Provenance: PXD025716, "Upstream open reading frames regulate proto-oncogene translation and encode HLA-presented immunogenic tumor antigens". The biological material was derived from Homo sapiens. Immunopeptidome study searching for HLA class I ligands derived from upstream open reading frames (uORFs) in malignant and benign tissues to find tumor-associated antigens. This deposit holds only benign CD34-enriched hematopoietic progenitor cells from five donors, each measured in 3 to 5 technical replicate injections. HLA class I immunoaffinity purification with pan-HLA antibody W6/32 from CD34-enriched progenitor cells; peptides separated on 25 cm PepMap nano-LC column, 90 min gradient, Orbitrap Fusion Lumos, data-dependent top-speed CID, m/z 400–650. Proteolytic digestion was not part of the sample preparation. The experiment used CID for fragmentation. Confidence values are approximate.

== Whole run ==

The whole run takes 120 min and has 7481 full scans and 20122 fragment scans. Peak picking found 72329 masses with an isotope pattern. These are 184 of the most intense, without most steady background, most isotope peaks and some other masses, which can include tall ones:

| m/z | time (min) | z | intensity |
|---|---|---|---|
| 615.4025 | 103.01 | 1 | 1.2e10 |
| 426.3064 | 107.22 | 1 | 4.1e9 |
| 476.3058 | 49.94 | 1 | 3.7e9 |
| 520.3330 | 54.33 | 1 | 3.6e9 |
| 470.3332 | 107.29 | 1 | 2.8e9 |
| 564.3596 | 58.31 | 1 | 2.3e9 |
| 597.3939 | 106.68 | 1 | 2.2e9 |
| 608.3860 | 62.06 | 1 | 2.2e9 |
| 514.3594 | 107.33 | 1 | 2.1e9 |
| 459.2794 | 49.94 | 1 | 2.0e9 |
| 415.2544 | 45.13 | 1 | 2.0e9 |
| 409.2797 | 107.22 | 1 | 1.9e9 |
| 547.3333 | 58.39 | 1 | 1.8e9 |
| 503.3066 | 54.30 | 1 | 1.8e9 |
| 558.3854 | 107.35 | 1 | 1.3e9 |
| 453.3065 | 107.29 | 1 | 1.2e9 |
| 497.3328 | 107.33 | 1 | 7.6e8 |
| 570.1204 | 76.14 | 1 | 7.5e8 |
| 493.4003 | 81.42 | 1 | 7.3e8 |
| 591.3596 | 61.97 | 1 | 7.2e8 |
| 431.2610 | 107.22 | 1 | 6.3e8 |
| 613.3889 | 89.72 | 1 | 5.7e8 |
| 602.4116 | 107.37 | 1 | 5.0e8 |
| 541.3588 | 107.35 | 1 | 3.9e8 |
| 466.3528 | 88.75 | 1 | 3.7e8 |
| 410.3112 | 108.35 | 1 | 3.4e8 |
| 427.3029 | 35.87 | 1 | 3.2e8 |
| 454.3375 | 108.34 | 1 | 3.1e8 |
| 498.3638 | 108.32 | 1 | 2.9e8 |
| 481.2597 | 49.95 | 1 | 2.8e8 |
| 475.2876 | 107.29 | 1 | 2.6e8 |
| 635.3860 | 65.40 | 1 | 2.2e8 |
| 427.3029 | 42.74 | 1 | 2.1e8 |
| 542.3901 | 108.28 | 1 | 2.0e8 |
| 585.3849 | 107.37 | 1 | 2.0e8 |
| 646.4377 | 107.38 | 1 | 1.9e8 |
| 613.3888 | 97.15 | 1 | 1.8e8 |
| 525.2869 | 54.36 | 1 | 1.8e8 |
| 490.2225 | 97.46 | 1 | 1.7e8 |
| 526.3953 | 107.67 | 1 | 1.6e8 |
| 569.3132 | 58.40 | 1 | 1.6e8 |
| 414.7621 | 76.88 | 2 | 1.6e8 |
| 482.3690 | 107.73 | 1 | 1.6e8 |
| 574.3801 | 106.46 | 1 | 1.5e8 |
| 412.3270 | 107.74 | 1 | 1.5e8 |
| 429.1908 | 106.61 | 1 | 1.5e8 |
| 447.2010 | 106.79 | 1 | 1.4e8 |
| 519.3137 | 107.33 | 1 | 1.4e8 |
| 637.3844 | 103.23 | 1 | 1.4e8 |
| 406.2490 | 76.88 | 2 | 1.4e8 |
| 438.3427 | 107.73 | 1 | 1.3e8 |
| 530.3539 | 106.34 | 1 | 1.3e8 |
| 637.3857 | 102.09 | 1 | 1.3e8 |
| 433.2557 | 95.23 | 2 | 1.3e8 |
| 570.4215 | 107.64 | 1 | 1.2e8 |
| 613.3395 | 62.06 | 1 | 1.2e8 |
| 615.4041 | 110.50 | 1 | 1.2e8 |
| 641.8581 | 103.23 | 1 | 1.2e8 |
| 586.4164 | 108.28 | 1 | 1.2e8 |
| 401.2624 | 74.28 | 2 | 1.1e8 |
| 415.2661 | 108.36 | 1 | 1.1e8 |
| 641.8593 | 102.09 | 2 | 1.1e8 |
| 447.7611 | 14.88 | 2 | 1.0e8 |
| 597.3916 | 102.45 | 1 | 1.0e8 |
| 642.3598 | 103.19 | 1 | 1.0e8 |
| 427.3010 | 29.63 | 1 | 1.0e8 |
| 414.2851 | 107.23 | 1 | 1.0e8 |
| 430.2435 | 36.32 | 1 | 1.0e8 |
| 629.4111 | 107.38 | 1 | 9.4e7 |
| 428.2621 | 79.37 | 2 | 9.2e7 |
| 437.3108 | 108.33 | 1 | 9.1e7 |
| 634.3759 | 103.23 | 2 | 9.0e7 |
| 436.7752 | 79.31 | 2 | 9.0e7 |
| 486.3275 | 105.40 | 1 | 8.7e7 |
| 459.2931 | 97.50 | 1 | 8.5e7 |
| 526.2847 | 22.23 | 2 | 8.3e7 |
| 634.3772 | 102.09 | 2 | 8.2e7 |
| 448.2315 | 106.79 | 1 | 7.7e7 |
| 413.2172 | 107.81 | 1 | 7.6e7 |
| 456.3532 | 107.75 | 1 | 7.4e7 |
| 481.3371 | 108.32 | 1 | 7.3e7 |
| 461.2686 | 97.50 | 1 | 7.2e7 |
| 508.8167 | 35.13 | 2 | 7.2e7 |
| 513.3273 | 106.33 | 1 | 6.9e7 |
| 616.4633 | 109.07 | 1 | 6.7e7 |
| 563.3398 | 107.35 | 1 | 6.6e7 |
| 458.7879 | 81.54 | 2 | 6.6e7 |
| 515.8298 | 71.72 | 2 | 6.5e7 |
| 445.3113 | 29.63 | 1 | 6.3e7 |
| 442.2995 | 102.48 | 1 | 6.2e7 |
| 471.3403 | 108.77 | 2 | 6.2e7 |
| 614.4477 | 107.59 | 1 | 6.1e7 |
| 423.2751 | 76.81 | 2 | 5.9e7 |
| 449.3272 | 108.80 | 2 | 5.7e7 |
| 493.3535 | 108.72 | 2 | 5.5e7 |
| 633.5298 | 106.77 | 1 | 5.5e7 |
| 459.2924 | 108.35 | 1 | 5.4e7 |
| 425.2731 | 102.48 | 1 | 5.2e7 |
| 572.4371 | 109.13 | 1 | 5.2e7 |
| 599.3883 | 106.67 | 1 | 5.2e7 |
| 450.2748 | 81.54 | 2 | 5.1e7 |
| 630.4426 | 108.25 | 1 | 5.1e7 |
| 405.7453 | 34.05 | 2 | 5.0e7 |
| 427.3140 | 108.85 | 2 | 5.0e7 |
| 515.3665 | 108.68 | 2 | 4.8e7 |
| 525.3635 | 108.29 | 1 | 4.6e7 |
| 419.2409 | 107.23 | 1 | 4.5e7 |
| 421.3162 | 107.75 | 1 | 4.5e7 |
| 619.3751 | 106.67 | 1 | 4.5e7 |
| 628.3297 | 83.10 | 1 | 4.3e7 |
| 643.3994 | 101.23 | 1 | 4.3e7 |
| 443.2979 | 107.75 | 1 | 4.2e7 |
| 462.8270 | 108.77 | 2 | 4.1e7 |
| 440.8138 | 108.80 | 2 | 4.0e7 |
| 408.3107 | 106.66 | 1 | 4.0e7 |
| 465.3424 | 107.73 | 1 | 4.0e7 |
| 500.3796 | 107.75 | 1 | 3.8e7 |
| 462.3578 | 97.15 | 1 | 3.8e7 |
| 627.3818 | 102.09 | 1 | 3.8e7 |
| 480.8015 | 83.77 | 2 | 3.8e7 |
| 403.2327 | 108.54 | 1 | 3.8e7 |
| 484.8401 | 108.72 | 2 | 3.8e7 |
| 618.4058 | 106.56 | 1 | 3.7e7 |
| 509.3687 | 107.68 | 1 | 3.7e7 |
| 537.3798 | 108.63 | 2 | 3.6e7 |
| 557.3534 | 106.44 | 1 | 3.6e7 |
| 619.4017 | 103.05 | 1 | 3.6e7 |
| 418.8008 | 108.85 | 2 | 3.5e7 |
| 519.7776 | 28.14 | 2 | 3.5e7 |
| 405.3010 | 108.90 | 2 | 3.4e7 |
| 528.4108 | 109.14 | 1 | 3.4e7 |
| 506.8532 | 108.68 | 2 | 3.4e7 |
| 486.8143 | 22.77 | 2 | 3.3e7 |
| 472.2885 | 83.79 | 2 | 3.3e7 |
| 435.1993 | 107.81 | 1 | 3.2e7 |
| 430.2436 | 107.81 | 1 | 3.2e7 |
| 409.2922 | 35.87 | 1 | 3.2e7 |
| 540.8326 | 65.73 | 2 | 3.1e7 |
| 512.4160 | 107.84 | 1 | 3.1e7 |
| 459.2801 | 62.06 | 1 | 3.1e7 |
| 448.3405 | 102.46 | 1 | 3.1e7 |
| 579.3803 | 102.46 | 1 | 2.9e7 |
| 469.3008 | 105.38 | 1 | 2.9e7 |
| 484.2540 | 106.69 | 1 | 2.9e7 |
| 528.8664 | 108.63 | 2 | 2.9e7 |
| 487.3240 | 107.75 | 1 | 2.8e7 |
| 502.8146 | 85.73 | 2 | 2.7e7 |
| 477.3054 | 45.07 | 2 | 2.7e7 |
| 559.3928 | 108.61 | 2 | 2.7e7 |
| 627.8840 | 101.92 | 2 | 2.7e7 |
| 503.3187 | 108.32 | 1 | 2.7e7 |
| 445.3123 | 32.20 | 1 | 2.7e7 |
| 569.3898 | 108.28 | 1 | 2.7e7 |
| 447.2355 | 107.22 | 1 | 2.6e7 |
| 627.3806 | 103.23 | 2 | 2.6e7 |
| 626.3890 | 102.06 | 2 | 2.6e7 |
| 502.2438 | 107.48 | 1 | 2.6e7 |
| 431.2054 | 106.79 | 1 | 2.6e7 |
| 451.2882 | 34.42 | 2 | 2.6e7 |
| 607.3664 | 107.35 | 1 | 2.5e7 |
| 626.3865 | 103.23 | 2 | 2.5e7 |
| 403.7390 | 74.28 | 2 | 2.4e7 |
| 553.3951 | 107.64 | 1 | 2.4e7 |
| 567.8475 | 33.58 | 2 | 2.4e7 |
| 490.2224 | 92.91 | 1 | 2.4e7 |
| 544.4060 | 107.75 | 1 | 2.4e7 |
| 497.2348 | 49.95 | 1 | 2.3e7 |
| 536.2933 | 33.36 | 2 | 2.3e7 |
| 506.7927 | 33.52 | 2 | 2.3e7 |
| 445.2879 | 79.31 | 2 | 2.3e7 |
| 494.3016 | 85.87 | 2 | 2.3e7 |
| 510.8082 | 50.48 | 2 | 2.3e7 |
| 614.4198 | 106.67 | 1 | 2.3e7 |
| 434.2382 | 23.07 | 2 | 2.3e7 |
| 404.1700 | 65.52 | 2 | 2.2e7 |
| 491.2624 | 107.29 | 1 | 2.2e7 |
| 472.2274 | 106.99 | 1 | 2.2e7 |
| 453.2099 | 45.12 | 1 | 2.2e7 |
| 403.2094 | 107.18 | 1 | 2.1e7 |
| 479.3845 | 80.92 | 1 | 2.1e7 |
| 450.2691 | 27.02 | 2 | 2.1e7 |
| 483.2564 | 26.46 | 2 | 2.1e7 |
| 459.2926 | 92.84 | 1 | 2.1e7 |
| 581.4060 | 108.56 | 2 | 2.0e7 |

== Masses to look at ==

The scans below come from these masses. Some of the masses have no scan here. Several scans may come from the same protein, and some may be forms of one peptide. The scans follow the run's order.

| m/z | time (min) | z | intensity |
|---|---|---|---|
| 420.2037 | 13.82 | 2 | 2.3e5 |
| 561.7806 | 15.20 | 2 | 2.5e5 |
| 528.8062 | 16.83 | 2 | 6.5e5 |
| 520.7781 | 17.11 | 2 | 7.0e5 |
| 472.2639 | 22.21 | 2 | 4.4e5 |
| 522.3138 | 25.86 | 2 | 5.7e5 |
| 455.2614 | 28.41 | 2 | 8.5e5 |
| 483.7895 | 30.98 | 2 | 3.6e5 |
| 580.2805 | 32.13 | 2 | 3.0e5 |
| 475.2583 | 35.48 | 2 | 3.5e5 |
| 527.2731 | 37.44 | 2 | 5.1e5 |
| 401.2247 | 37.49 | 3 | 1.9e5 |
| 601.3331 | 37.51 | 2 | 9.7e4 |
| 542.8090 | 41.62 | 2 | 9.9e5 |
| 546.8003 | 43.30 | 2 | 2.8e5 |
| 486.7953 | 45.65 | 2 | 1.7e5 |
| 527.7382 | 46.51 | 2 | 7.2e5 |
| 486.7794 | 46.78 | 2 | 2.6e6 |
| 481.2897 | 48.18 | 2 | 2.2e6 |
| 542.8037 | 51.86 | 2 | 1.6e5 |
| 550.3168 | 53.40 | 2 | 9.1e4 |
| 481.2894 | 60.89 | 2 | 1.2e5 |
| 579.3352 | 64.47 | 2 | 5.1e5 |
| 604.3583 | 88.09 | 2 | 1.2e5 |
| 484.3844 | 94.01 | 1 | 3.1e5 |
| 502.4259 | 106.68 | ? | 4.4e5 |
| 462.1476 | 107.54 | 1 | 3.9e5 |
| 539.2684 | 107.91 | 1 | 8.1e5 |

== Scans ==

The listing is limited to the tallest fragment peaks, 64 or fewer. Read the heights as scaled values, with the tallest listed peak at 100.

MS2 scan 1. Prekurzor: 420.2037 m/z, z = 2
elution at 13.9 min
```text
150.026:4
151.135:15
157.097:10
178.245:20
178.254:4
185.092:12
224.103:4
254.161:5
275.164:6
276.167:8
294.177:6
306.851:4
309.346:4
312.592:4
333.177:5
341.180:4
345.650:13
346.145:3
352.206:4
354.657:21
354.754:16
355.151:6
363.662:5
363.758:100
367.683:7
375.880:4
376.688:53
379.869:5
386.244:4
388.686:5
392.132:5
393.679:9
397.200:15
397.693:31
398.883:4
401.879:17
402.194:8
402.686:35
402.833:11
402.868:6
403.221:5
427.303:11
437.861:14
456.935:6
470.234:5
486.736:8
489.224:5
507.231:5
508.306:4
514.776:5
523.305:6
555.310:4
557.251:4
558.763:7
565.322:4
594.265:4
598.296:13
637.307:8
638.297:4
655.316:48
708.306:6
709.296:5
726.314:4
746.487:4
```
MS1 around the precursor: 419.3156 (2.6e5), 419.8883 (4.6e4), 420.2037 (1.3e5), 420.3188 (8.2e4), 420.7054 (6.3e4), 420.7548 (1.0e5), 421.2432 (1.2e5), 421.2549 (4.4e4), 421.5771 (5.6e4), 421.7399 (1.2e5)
Interpretation: SPGGAHSNL
Match confidence: almost certain, 99%
Peak annotations:
mz,ion
157.097,a2
185.092,b2
224.103,b3-18
333.177,y3
345.650,b8-18^2
346.145,b8-17^2
354.657,b8^2
367.683,y8-18^2
376.688,y8^2
470.234,y4
489.224,b6-18
507.231,b6
594.265,b7
598.296,y6
637.307,y7-18
655.316,y7
708.306,b8

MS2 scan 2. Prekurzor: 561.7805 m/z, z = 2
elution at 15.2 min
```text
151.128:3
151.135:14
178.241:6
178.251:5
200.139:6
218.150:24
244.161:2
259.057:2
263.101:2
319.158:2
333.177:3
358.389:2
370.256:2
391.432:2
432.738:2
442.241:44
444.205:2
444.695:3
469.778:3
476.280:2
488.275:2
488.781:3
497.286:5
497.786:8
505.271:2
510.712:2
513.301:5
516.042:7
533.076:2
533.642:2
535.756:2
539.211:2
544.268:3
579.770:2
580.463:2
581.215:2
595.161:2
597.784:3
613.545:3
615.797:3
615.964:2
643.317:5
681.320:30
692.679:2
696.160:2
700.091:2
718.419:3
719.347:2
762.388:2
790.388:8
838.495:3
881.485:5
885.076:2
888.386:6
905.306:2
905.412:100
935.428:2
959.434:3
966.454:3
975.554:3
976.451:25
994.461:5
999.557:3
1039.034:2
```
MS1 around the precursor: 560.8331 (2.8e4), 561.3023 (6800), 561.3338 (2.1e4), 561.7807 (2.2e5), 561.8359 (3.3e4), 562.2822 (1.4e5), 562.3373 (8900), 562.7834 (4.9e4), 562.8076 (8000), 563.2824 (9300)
Interpretation: RVADNSFDAK
Match confidence: almost certain, 99%
Peak annotations:
mz,ion
200.139,y2-18
218.150,y2
263.101,int. FD
333.177,y3
442.241,b4
444.205,b8-18^2
444.695,b8-17^2
643.317,b6
681.320,y6
762.388,a7
790.388,b7
888.386,b8-17
905.412,b8
966.454,y9
976.451,b9

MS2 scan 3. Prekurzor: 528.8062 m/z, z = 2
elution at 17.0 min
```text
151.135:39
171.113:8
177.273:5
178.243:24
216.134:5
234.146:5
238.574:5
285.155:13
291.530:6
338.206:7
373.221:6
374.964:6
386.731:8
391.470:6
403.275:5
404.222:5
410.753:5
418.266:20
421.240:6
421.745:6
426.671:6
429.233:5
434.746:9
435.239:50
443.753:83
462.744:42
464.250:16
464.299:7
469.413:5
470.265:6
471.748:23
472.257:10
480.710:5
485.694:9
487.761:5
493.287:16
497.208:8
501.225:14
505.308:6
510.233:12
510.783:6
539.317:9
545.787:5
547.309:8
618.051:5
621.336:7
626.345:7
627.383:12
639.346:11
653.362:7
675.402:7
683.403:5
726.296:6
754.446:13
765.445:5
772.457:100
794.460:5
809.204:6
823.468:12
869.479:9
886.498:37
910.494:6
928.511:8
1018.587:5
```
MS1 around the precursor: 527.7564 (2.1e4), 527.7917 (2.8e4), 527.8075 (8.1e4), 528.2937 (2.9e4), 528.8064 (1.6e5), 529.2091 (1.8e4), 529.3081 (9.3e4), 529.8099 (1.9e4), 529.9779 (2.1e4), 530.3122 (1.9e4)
Interpretation: AVNPKEIASK
Match confidence: almost certain, 99%
Peak annotations:
mz,ion
171.113,b2
216.134,y2-18
234.146,y2
285.155,b3
338.206,y6^2
386.731,y7^2
418.266,y4
434.746,y8-18^2
435.239,y8-17^2
443.753,y8^2
493.287,y9^2
539.317,int. PKEIA
547.309,y5
621.336,b6-18
639.346,b6
675.402,y6
754.446,y7-18
772.457,y7
823.468,b8
869.479,y8-17
886.498,y8
910.494,b9

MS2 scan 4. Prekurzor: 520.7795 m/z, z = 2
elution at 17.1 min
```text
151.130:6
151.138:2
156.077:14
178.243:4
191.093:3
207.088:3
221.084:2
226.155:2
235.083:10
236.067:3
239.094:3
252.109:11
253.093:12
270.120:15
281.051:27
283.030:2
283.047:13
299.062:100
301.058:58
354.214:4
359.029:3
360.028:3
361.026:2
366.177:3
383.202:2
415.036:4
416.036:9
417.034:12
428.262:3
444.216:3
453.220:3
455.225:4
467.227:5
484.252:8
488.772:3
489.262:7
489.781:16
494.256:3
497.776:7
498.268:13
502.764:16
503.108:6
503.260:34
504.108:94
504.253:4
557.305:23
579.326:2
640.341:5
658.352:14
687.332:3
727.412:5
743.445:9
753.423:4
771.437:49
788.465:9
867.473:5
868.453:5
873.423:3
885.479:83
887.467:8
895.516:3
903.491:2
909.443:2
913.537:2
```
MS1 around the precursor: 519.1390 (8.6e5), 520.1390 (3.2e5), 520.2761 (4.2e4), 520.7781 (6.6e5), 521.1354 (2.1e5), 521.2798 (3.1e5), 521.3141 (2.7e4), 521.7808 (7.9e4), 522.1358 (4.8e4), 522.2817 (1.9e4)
Interpretation: RLSAETINH
Match confidence: almost certain, 99%
Peak annotations:
mz,ion
156.077,y1
252.109,y2-18
253.093,y2-17
270.120,y2
366.177,y3-17
383.202,y3
428.262,b4
467.227,y4-17
484.252,y4
557.305,b5
640.341,b6-18
658.352,b6
743.445,a7
753.423,b7-18
771.437,b7
867.473,b8-18
868.453,b8-17
885.479,b8

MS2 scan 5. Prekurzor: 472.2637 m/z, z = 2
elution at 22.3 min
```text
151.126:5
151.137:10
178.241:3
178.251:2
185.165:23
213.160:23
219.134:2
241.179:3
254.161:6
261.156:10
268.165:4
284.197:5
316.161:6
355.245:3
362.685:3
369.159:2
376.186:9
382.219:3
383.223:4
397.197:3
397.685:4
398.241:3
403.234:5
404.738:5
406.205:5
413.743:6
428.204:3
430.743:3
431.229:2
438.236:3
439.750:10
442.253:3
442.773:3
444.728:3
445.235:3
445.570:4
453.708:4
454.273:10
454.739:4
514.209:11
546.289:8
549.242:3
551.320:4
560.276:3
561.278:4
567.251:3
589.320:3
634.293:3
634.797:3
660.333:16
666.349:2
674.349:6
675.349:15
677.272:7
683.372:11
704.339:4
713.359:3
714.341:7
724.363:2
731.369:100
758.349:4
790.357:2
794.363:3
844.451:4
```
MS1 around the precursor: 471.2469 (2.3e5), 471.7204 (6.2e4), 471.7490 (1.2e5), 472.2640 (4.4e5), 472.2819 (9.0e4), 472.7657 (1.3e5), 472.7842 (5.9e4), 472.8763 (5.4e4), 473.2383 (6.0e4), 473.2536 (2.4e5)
Interpretation: VLANGLDNK
Match confidence: almost certain, 99%
Peak annotations:
mz,ion
185.165,a2
213.160,b2
261.156,y2
284.197,b3
376.186,y3
398.241,b4
438.236,b5-17
546.289,y5
551.320,b6-17
660.333,y6
666.349,b7-17
683.372,b7
713.359,y7-18
714.341,y7-17
731.369,y7
844.451,y8

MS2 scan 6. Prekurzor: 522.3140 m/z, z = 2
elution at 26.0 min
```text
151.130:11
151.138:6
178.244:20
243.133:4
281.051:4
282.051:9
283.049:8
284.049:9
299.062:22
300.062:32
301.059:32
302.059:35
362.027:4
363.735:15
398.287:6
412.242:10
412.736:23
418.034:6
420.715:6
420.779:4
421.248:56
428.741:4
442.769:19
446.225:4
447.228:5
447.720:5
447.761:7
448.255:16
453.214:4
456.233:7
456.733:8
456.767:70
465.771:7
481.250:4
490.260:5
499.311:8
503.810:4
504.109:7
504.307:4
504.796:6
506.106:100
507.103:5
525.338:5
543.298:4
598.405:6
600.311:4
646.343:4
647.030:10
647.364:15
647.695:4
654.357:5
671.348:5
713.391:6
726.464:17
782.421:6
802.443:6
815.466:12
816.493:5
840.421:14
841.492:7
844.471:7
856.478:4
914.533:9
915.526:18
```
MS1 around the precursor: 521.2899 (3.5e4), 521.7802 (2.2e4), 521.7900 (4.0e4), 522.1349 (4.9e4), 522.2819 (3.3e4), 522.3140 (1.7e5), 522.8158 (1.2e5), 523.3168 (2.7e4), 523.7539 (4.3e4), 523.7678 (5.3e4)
Interpretation: KIRTVQDAL
Match confidence: almost certain, 99%
Peak annotations:
mz,ion
363.735,b6^2
398.287,b3
412.242,b7-18^2
412.736,b7-17^2
421.248,b7^2
446.225,y4
447.761,b8-18^2
448.255,b8-17^2
456.767,b8^2
598.405,b5
646.343,y6
726.464,b6
802.443,y7
841.492,b7
915.526,y8

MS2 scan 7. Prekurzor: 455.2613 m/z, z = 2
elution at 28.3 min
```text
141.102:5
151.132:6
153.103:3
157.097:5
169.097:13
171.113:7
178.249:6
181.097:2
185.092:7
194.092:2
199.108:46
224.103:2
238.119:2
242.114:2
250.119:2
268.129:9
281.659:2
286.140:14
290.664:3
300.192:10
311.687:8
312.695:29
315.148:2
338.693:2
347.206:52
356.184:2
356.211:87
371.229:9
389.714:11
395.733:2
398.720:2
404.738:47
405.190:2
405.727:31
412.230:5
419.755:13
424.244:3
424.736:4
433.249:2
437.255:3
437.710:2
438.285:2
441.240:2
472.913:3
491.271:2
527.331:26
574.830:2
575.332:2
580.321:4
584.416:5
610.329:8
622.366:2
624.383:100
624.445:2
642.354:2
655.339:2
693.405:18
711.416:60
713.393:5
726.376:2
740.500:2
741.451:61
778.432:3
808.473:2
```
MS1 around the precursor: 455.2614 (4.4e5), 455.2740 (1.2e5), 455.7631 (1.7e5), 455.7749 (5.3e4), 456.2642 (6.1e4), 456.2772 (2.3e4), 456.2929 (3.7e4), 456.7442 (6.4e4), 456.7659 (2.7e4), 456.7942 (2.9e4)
Interpretation: TPSPARPAL
Match confidence: almost certain, 99%
Peak annotations:
mz,ion
141.102,int. PA-28
157.097,int. PS-28
169.097,int. PA
171.113,a2
181.097,b2-18
185.092,int. PS
199.108,b2
268.129,b3-18
286.140,b3
300.192,y3
312.695,y6^2
347.206,y7-18^2
356.211,y7^2
389.714,b8^2
395.733,y8-18^2
404.738,y8^2
412.230,int. SPAR
438.285,y4-18
527.331,y5
610.329,b6
624.383,y6
693.405,y7-18
711.416,y7
808.473,y8

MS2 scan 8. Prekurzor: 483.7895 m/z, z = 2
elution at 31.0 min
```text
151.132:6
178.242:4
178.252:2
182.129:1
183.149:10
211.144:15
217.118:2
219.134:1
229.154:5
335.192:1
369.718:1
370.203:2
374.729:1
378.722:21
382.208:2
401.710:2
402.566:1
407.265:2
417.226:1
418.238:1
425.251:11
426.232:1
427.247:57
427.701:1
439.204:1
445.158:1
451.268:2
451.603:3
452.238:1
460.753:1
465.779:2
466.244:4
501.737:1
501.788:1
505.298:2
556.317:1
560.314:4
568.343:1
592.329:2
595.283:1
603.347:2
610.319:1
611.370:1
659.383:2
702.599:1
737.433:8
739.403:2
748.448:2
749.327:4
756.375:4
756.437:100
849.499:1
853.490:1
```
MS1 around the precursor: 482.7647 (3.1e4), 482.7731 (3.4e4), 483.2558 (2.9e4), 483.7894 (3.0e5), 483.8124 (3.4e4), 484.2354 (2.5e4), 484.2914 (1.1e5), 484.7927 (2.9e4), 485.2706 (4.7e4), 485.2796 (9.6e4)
Interpretation: LPPVNRATV
Match confidence: almost certain, 99%
Peak annotations:
mz,ion
183.149,a2
211.144,b2
219.134,y2
369.718,y7-18^2
374.729,b7^2
378.722,y7^2
407.265,b4
425.251,b8^2
427.247,y8^2
560.314,y5
659.383,y6
739.403,y7-17
748.448,b7
756.437,y7
849.499,b8
853.490,y8

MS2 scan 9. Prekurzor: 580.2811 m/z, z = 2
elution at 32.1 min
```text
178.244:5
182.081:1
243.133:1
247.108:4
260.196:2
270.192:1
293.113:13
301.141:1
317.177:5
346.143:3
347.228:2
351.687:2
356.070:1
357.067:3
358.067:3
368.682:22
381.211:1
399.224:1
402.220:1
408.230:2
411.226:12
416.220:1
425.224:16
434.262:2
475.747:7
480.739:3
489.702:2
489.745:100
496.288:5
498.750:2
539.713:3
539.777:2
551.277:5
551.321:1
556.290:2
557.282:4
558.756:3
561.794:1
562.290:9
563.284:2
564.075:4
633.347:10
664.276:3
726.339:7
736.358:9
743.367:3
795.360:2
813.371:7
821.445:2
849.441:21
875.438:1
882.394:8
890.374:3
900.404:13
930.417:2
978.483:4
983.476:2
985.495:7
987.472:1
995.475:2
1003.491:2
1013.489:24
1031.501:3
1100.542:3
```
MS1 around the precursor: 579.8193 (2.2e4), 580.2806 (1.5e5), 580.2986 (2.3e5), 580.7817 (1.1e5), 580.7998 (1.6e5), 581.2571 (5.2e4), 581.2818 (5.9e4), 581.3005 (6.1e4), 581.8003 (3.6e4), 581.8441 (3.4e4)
Interpretation: RLPEHCIEY
Match confidence: almost certain, 99%
Peak annotations:
mz,ion
182.081,y1
243.133,int. IE
270.192,b2
293.113,y2-18
317.177,b5^2
346.143,int. CIE
368.682,b6^2
416.220,b7-18^2
425.224,b7^2
480.739,b8-18^2
489.745,b8^2
496.288,b4
633.347,b5
664.276,y5
736.358,b6
821.445,a7
849.441,b7
890.374,y7
978.483,b8

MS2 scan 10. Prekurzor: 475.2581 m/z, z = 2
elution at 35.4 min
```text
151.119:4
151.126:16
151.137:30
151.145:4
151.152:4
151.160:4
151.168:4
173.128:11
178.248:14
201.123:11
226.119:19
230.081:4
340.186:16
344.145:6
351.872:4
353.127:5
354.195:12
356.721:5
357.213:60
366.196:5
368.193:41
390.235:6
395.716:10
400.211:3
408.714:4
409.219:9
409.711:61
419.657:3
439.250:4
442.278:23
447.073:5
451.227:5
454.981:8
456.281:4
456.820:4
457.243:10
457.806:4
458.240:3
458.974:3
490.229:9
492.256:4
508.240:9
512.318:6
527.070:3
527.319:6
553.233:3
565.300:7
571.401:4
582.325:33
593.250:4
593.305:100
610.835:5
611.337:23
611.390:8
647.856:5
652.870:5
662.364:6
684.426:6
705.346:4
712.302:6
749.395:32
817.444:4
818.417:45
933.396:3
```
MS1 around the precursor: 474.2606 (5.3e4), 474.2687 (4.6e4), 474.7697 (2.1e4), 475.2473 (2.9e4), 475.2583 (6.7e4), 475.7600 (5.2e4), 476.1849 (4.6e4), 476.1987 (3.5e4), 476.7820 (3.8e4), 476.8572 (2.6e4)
Interpretation: APAQPQPQL
Match confidence: highly likely, 90%
Peak annotations:
mz,ion
340.186,y3-17
357.213,y3
368.193,b4
451.227,int. QPQP
565.300,y5-17
582.325,y5
593.305,b6
818.417,b8

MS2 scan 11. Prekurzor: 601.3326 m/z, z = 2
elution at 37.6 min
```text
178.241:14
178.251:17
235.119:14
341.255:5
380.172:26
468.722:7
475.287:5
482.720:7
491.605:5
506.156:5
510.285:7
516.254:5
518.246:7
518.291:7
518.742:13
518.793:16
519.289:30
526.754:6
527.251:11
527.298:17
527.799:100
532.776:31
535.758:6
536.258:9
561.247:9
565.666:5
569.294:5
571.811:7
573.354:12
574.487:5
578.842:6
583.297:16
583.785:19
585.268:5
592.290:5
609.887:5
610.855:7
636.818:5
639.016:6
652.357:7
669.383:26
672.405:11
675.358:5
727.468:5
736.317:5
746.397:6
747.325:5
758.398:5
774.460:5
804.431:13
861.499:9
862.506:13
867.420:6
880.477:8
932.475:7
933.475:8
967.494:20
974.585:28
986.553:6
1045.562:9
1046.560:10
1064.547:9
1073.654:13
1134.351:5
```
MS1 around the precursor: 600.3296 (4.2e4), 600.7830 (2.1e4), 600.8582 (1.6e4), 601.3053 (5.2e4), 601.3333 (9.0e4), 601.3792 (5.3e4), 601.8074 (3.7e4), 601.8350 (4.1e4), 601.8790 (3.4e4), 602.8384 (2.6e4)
Interpretation: RIWAAAPNRF
Match confidence: almost certain, 99%
Peak annotations:
mz,ion
510.285,b4-17
516.254,y4-17
518.793,b9^2
652.357,b6-17
669.383,b6
675.358,y6
746.397,y7
880.477,b8
932.475,y8
933.475,y8 iso1
1045.562,y9
1046.560,y9 iso1

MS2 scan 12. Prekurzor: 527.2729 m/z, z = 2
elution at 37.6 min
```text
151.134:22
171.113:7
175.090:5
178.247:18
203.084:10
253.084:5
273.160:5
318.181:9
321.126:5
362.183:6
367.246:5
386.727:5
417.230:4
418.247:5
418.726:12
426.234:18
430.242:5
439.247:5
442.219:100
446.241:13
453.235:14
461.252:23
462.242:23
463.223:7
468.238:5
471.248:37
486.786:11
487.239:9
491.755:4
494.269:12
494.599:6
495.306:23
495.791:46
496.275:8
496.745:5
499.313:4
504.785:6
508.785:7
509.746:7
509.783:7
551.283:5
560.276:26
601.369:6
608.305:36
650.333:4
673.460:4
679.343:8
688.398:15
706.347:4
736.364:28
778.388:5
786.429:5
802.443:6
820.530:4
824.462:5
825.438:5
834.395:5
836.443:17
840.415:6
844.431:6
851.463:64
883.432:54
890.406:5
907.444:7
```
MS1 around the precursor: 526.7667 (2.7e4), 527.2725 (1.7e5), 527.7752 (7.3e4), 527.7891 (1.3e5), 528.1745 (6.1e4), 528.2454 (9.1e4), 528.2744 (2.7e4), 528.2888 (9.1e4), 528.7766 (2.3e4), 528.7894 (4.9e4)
Interpretation: AVFGAGFQEK
Match confidence: almost certain, 99%
Peak annotations:
mz,ion
171.113,b2
318.181,b3
418.247,a5
442.219,y8^2
446.241,b5
491.755,y9^2
551.283,y4
608.305,y5
650.333,b7
679.343,y6
736.364,y7
778.388,b8
883.432,y8
890.406,b9-17
Probably co-isolated: LPRQPPM[Oxidation]SL (2+), giving b3 367.246, y4 463.223, b4 495.306, y5 560.276, b7 836.443, y7 844.431

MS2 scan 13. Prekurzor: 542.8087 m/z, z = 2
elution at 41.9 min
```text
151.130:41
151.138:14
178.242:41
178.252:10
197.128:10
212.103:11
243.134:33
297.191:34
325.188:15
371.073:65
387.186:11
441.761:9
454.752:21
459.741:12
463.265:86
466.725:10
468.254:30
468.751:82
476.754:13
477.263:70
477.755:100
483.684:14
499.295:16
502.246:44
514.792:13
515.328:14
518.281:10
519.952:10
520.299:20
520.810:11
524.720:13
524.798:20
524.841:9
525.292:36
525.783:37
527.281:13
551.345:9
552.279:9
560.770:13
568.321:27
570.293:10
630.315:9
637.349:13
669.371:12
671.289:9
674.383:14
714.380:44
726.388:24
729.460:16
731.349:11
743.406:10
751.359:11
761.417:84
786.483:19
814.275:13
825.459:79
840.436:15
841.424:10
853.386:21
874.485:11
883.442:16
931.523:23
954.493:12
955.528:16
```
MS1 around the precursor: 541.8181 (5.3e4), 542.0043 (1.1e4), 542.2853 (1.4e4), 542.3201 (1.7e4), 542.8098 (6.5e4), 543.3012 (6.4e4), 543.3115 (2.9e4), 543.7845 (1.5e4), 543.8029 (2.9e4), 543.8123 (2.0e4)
Interpretation: GPGLSRTGVEL-[Amidated]
Match confidence: almost certain, 99%
Peak annotations:
mz,ion
212.103,b3
297.191,a4
325.188,b4
387.186,int. TGVE
468.751,b10-18^2
477.755,b10^2
568.321,b6
669.371,b7
726.388,b8
743.406,y7-17
825.459,b9
954.493,b10
Probably co-isolated: SPNGTIRNIL (2+), giving y4 515.328, b6 570.293, y6 729.460, y7 786.483, b8 840.436

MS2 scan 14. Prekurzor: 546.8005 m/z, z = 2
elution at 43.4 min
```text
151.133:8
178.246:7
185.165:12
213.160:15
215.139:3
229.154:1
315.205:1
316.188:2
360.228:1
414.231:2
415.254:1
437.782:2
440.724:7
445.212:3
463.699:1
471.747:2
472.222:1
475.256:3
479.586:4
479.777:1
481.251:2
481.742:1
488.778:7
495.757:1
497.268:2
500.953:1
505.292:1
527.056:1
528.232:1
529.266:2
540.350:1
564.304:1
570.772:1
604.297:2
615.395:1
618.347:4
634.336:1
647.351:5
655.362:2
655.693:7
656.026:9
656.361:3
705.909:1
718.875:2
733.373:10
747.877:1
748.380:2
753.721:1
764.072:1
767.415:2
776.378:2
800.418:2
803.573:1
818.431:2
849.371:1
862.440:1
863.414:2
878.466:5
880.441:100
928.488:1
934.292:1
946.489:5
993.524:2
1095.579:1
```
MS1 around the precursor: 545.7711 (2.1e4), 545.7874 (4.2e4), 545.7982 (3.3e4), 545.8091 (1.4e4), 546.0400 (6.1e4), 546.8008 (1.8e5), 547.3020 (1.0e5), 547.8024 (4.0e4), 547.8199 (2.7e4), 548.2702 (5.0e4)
Interpretation: VIFDETLQK
Match confidence: almost certain, 99%
Peak annotations:
mz,ion
185.165,a2
213.160,b2
215.139,int. TL
360.228,b3
440.724,y7^2
475.256,b4
497.268,y8^2
604.297,b5
618.347,y5
733.373,y6
800.418,b7-18
818.431,b7
863.414,y7-17
880.441,y7
946.489,b8
993.524,y8

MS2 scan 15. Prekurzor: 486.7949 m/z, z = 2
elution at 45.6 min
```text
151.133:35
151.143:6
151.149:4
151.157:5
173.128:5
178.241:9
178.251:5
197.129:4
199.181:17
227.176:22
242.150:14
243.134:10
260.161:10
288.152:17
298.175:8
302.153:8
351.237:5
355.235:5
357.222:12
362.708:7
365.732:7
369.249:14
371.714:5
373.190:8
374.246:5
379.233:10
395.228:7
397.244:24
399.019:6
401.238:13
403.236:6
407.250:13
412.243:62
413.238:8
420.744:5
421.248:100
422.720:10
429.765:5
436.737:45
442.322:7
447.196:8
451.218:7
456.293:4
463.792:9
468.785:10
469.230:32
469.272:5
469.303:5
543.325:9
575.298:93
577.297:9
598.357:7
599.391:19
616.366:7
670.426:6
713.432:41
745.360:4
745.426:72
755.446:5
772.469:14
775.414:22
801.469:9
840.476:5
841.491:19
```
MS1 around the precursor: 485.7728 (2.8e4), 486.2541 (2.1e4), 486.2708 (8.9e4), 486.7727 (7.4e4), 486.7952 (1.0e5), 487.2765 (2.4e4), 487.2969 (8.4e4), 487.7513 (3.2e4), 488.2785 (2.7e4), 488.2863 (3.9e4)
Interpretation: TVRVSGLQL
Match confidence: almost certain, 99%
Peak annotations:
mz,ion
173.128,a2
242.150,y2-18
243.134,y2-17
260.161,y2
355.235,y3-18
357.222,b3
412.243,b8-18^2
413.238,y4-17
421.248,b8^2
456.293,b4
543.325,b5
598.357,y6-18
616.366,y6
713.432,b7
755.446,y7-17
772.469,y7
841.491,b8

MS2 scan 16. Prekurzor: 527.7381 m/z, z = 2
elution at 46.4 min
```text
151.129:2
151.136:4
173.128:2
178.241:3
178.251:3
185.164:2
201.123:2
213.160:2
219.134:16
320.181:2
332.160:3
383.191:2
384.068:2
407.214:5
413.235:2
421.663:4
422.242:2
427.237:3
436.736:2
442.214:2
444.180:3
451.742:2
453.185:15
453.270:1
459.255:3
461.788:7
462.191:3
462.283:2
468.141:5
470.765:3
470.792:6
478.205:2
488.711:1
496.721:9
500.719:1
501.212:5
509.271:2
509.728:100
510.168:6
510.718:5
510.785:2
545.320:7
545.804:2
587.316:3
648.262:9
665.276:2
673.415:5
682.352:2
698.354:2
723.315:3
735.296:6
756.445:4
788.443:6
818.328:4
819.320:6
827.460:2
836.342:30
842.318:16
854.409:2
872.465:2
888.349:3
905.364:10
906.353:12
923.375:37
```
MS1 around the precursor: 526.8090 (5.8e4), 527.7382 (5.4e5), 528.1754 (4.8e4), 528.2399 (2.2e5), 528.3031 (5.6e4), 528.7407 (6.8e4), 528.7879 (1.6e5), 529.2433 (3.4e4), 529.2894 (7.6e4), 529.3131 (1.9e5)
Interpretation: SPFSDNSTSL
Match confidence: almost certain, 99%
Peak annotations:
mz,ion
201.123,y2-18
219.134,y2
320.181,y3
332.160,b3
407.214,y4
648.262,b6
723.315,y7
735.296,b7
818.328,b8-18
819.320,b8-17
836.342,b8
905.364,b9-18
906.353,b9-17
923.375,b9
Probably co-isolated: GPLDKWRAL (2+), giving b4 383.191, y4 545.320, y5 673.415, y6 788.443

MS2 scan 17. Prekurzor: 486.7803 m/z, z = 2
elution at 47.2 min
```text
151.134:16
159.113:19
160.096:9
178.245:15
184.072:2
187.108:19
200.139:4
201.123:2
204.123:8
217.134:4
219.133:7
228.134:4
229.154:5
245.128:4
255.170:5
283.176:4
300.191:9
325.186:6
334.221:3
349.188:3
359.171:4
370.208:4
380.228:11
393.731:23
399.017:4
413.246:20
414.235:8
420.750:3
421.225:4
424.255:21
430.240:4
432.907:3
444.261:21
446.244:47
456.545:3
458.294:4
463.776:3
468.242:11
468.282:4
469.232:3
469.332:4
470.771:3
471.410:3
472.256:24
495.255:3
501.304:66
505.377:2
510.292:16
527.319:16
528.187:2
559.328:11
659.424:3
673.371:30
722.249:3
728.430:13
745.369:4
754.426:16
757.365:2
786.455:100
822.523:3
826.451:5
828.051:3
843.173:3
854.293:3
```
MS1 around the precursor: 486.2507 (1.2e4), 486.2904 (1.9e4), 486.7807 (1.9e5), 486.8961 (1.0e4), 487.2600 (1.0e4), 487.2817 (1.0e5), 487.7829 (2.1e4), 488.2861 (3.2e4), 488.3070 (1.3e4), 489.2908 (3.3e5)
Interpretation: SVLNIPMAK
Match confidence: almost certain, 99%
Peak annotations:
mz,ion
159.113,a2
187.108,b2
200.139,y2-18
201.123,y2-17
228.134,int. LN
300.191,b3
325.186,int. NIP
349.188,y3
393.731,y7^2
414.235,b4
446.244,y4
510.292,b5-17
527.319,b5
559.328,y5
673.371,y6
786.455,y7
826.451,b8
Probably co-isolated: FPNIPGKSL (2+), giving y2 219.133, b2 245.128, b3 359.171, b4 472.256, y5 501.304, y7 728.430, b7 754.426

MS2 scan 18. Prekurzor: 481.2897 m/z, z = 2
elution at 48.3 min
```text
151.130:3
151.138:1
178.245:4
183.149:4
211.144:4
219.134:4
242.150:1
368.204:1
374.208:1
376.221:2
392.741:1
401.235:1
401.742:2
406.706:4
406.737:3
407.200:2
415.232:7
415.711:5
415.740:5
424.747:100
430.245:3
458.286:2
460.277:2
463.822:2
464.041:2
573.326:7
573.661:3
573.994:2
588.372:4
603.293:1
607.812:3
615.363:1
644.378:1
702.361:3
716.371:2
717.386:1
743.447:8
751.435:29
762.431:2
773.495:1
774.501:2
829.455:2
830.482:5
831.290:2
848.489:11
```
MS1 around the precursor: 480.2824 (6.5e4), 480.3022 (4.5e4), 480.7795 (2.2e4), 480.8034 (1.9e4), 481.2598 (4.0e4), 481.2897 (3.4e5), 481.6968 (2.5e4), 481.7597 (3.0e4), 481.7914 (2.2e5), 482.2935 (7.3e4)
Interpretation: LPYKAGLSL
Match confidence: highly likely, 90%
Also possible: IPYKQLTV (less likely, 5%)
Peak annotations, taking the likeliest candidate:
mz,ion
183.149,a2
211.144,b2
219.134,y2
242.150,int. AGL
374.208,b3
376.221,y7^2
406.737,b8-18^2
415.740,b8^2
424.747,y8^2
460.277,y5
588.372,y6
743.447,b7
751.435,y7
830.482,b8
848.489,y8

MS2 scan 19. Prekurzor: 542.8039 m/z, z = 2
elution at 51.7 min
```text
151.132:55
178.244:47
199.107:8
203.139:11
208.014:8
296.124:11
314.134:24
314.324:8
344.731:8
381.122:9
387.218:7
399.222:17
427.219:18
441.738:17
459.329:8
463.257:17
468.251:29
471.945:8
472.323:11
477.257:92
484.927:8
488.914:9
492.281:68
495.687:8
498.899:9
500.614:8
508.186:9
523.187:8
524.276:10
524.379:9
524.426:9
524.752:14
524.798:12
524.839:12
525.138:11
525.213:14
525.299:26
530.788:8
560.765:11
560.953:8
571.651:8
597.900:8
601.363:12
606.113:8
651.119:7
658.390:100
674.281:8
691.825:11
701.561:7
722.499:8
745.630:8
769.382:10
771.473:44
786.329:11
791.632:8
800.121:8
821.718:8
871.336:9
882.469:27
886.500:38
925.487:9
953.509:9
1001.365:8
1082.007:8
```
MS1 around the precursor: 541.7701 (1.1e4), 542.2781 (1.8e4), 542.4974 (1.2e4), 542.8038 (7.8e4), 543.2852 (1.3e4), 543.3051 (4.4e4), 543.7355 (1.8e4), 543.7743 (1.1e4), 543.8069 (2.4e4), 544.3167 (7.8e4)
Interpretation: TPDLGERIAL
Match confidence: almost certain, 99%
Peak annotations:
mz,ion
199.107,b2
203.139,y2
296.124,b3-18
314.134,b3
399.222,a4
427.219,b4
441.738,b8^2
468.251,b9-18^2
472.323,y4
477.257,b9^2
492.281,y9^2
601.363,y5
658.390,y6
769.382,b7
771.473,y7
882.469,b8
886.500,y8
953.509,b9

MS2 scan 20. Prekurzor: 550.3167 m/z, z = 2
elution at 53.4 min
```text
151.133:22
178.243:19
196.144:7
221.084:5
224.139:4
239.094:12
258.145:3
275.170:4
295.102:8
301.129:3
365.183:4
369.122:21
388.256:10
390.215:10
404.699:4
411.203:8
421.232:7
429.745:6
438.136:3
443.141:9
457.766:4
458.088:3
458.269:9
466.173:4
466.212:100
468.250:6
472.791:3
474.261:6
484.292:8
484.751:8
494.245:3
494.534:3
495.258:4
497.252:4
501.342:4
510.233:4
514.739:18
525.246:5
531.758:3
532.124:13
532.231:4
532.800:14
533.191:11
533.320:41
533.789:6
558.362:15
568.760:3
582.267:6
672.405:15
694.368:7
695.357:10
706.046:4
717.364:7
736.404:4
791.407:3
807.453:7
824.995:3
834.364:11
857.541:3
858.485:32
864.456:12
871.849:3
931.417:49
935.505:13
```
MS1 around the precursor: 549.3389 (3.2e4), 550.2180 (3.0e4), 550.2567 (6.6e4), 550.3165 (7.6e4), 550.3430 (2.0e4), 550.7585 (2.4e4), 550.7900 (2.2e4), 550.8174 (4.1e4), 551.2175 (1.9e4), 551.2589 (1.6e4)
Interpretation: QLWNGLLQK
Match confidence: almost certain, 99%
Peak annotations:
mz,ion
224.139,b2-18
258.145,y2-17
275.170,y2
388.256,y3
411.203,b3-17
421.232,y7-17^2
429.745,y7^2
501.342,y4
525.246,b4-17
558.362,y5
582.267,b5-17
672.405,y6
694.368,b6-18
695.357,b6-17
807.453,b7-18
858.485,y7
935.505,b8-18

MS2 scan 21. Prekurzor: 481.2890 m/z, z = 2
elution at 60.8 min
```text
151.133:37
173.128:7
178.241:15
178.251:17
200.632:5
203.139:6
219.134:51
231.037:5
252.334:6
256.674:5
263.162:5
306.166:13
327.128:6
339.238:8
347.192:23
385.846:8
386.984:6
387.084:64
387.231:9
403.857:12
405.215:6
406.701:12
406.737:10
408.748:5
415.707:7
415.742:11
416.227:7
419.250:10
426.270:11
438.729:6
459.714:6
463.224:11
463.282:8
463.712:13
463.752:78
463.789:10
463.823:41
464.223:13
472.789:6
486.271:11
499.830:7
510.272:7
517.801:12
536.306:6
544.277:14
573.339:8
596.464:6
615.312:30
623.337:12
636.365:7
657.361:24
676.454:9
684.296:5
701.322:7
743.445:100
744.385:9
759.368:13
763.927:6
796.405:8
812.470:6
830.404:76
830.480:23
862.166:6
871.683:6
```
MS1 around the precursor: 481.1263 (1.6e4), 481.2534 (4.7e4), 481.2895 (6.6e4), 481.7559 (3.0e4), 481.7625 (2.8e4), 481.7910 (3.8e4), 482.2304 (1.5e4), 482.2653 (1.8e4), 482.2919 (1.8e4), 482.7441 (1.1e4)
Interpretation: KPLSFGISL
Match confidence: almost certain, 99%
Peak annotations:
mz,ion
219.134,y2
339.238,b3
405.215,int. LSFG
406.737,b8-18^2
415.742,b8^2
426.270,b4
536.306,y5
573.339,b5
623.337,y6
743.445,b7
812.470,b8-18
830.480,b8
Probably co-isolated: VPSPYLSSL (2+), giving y3 306.166, y4 419.250, b5 544.277, b6 657.361

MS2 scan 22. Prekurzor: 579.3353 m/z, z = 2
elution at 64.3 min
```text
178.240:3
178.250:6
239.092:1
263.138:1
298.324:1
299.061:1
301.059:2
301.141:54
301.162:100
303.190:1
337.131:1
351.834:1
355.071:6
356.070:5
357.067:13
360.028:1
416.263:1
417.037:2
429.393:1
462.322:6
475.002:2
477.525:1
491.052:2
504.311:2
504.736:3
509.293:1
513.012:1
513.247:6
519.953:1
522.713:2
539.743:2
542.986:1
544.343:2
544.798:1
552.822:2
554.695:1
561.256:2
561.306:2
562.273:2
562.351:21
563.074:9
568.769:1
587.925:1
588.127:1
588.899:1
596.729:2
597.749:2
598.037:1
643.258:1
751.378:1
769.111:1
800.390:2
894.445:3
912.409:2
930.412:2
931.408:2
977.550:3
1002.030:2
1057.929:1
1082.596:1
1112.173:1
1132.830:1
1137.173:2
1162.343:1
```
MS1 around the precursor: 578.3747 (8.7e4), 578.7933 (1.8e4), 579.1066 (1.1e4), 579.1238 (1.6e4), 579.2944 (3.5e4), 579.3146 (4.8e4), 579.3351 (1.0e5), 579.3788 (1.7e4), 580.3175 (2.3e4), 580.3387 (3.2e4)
Interpretation: not identified

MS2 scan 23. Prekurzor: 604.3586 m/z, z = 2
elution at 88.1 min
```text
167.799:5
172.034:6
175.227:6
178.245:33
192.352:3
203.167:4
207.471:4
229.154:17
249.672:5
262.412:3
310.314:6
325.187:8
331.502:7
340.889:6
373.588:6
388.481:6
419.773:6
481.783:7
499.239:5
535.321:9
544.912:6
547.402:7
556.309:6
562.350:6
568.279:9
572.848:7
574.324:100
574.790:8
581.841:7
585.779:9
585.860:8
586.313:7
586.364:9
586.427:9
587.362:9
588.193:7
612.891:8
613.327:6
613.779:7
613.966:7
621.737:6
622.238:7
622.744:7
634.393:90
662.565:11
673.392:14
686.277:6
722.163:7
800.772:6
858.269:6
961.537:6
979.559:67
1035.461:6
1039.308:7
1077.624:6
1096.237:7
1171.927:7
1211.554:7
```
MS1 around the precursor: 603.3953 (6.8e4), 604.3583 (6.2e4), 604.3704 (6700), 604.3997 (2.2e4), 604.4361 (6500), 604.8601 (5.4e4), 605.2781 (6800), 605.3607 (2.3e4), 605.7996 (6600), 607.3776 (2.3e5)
Interpretation: GPIGPIVPFTPI
Match confidence: highly likely, 90%
Peak annotations:
mz,ion
229.154,y2
325.187,b4
535.321,b6
556.309,y5-18
574.324,y5
634.393,b7
673.392,y6
979.559,b10

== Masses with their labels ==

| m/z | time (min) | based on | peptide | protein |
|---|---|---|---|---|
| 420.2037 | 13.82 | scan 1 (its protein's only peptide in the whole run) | SPGGAHSNL | ARHGEF18 (rests on one peptide) |
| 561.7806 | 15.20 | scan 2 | RVADNSFDAK | NOLC1 |
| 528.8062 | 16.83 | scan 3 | AVNPKEIASK | SMC4 |
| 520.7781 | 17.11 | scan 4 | RLSAETINH | UBA7 |
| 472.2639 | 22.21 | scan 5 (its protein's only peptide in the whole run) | VLANGLDNK | RPS18 (rests on one peptide) |
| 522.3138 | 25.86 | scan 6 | KIRTVQDAL | USP10 |
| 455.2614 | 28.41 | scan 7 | TPSPARPAL | CDT1 |
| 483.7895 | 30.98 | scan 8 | LPPVNRATV | ARAP1 |
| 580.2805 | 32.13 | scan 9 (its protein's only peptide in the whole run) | RLPEHCIEY | UBA3 (rests on one peptide) |
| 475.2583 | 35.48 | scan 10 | APAQPQPQL | BAZ2A |
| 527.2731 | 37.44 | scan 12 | AVFGAGFQEK | UBA7 |
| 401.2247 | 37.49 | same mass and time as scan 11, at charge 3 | RIWAAAPNRF | ARAP1 |
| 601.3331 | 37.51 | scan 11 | RIWAAAPNRF | ARAP1 |
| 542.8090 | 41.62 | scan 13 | GPGLSRTGVEL-[Amidated] | FLNA |
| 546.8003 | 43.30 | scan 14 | VIFDETLQK | ASCC2 |
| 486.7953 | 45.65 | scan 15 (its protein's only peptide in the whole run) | TVRVSGLQL | ATG2A (rests on one peptide) |
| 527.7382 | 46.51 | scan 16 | SPFSDNSTSL | ITPR2 |
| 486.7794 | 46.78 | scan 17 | SVLNIPMAK | VPS13A |
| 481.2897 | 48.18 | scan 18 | LPYKAGLSL | ARAP1 |
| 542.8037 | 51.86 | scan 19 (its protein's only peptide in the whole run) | TPDLGERIAL | KCTD15 (rests on one peptide) |
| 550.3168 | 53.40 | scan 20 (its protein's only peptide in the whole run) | QLWNGLLQK | KNTC1 (rests on one peptide) |
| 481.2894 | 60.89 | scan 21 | KPLSFGISL | VPS13A |
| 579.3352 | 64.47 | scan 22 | unknown | - |
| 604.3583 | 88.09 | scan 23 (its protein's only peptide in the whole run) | GPIGPIVPFTPI | UBQLN2 (rests on one peptide) |
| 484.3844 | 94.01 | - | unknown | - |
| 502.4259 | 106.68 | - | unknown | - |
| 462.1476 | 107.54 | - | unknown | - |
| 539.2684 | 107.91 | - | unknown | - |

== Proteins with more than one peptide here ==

- Scans 4 and 12: 2 peptides of Ubiquitin-like modifier-activating enzyme 7 (UBA7, P41226). These scans cover residues 420-429 and 624-632 of its 1012 residues.
- Scans 8, 11 and 18: 3 peptides of Arf-GAP with Rho-GAP domain, ANK repeat and PH domain-containing protein 1 (ARAP1, Q96P48). These scans cover residues 540-549, 868-876 and 1074-1082 of its 1450 residues.
- Scans 17 and 21: 2 peptides of Intermembrane lipid transfer protein VPS13A (VPS13A, Q96RL7). These scans cover residues 171-179 and 1897-1905 of its 3174 residues.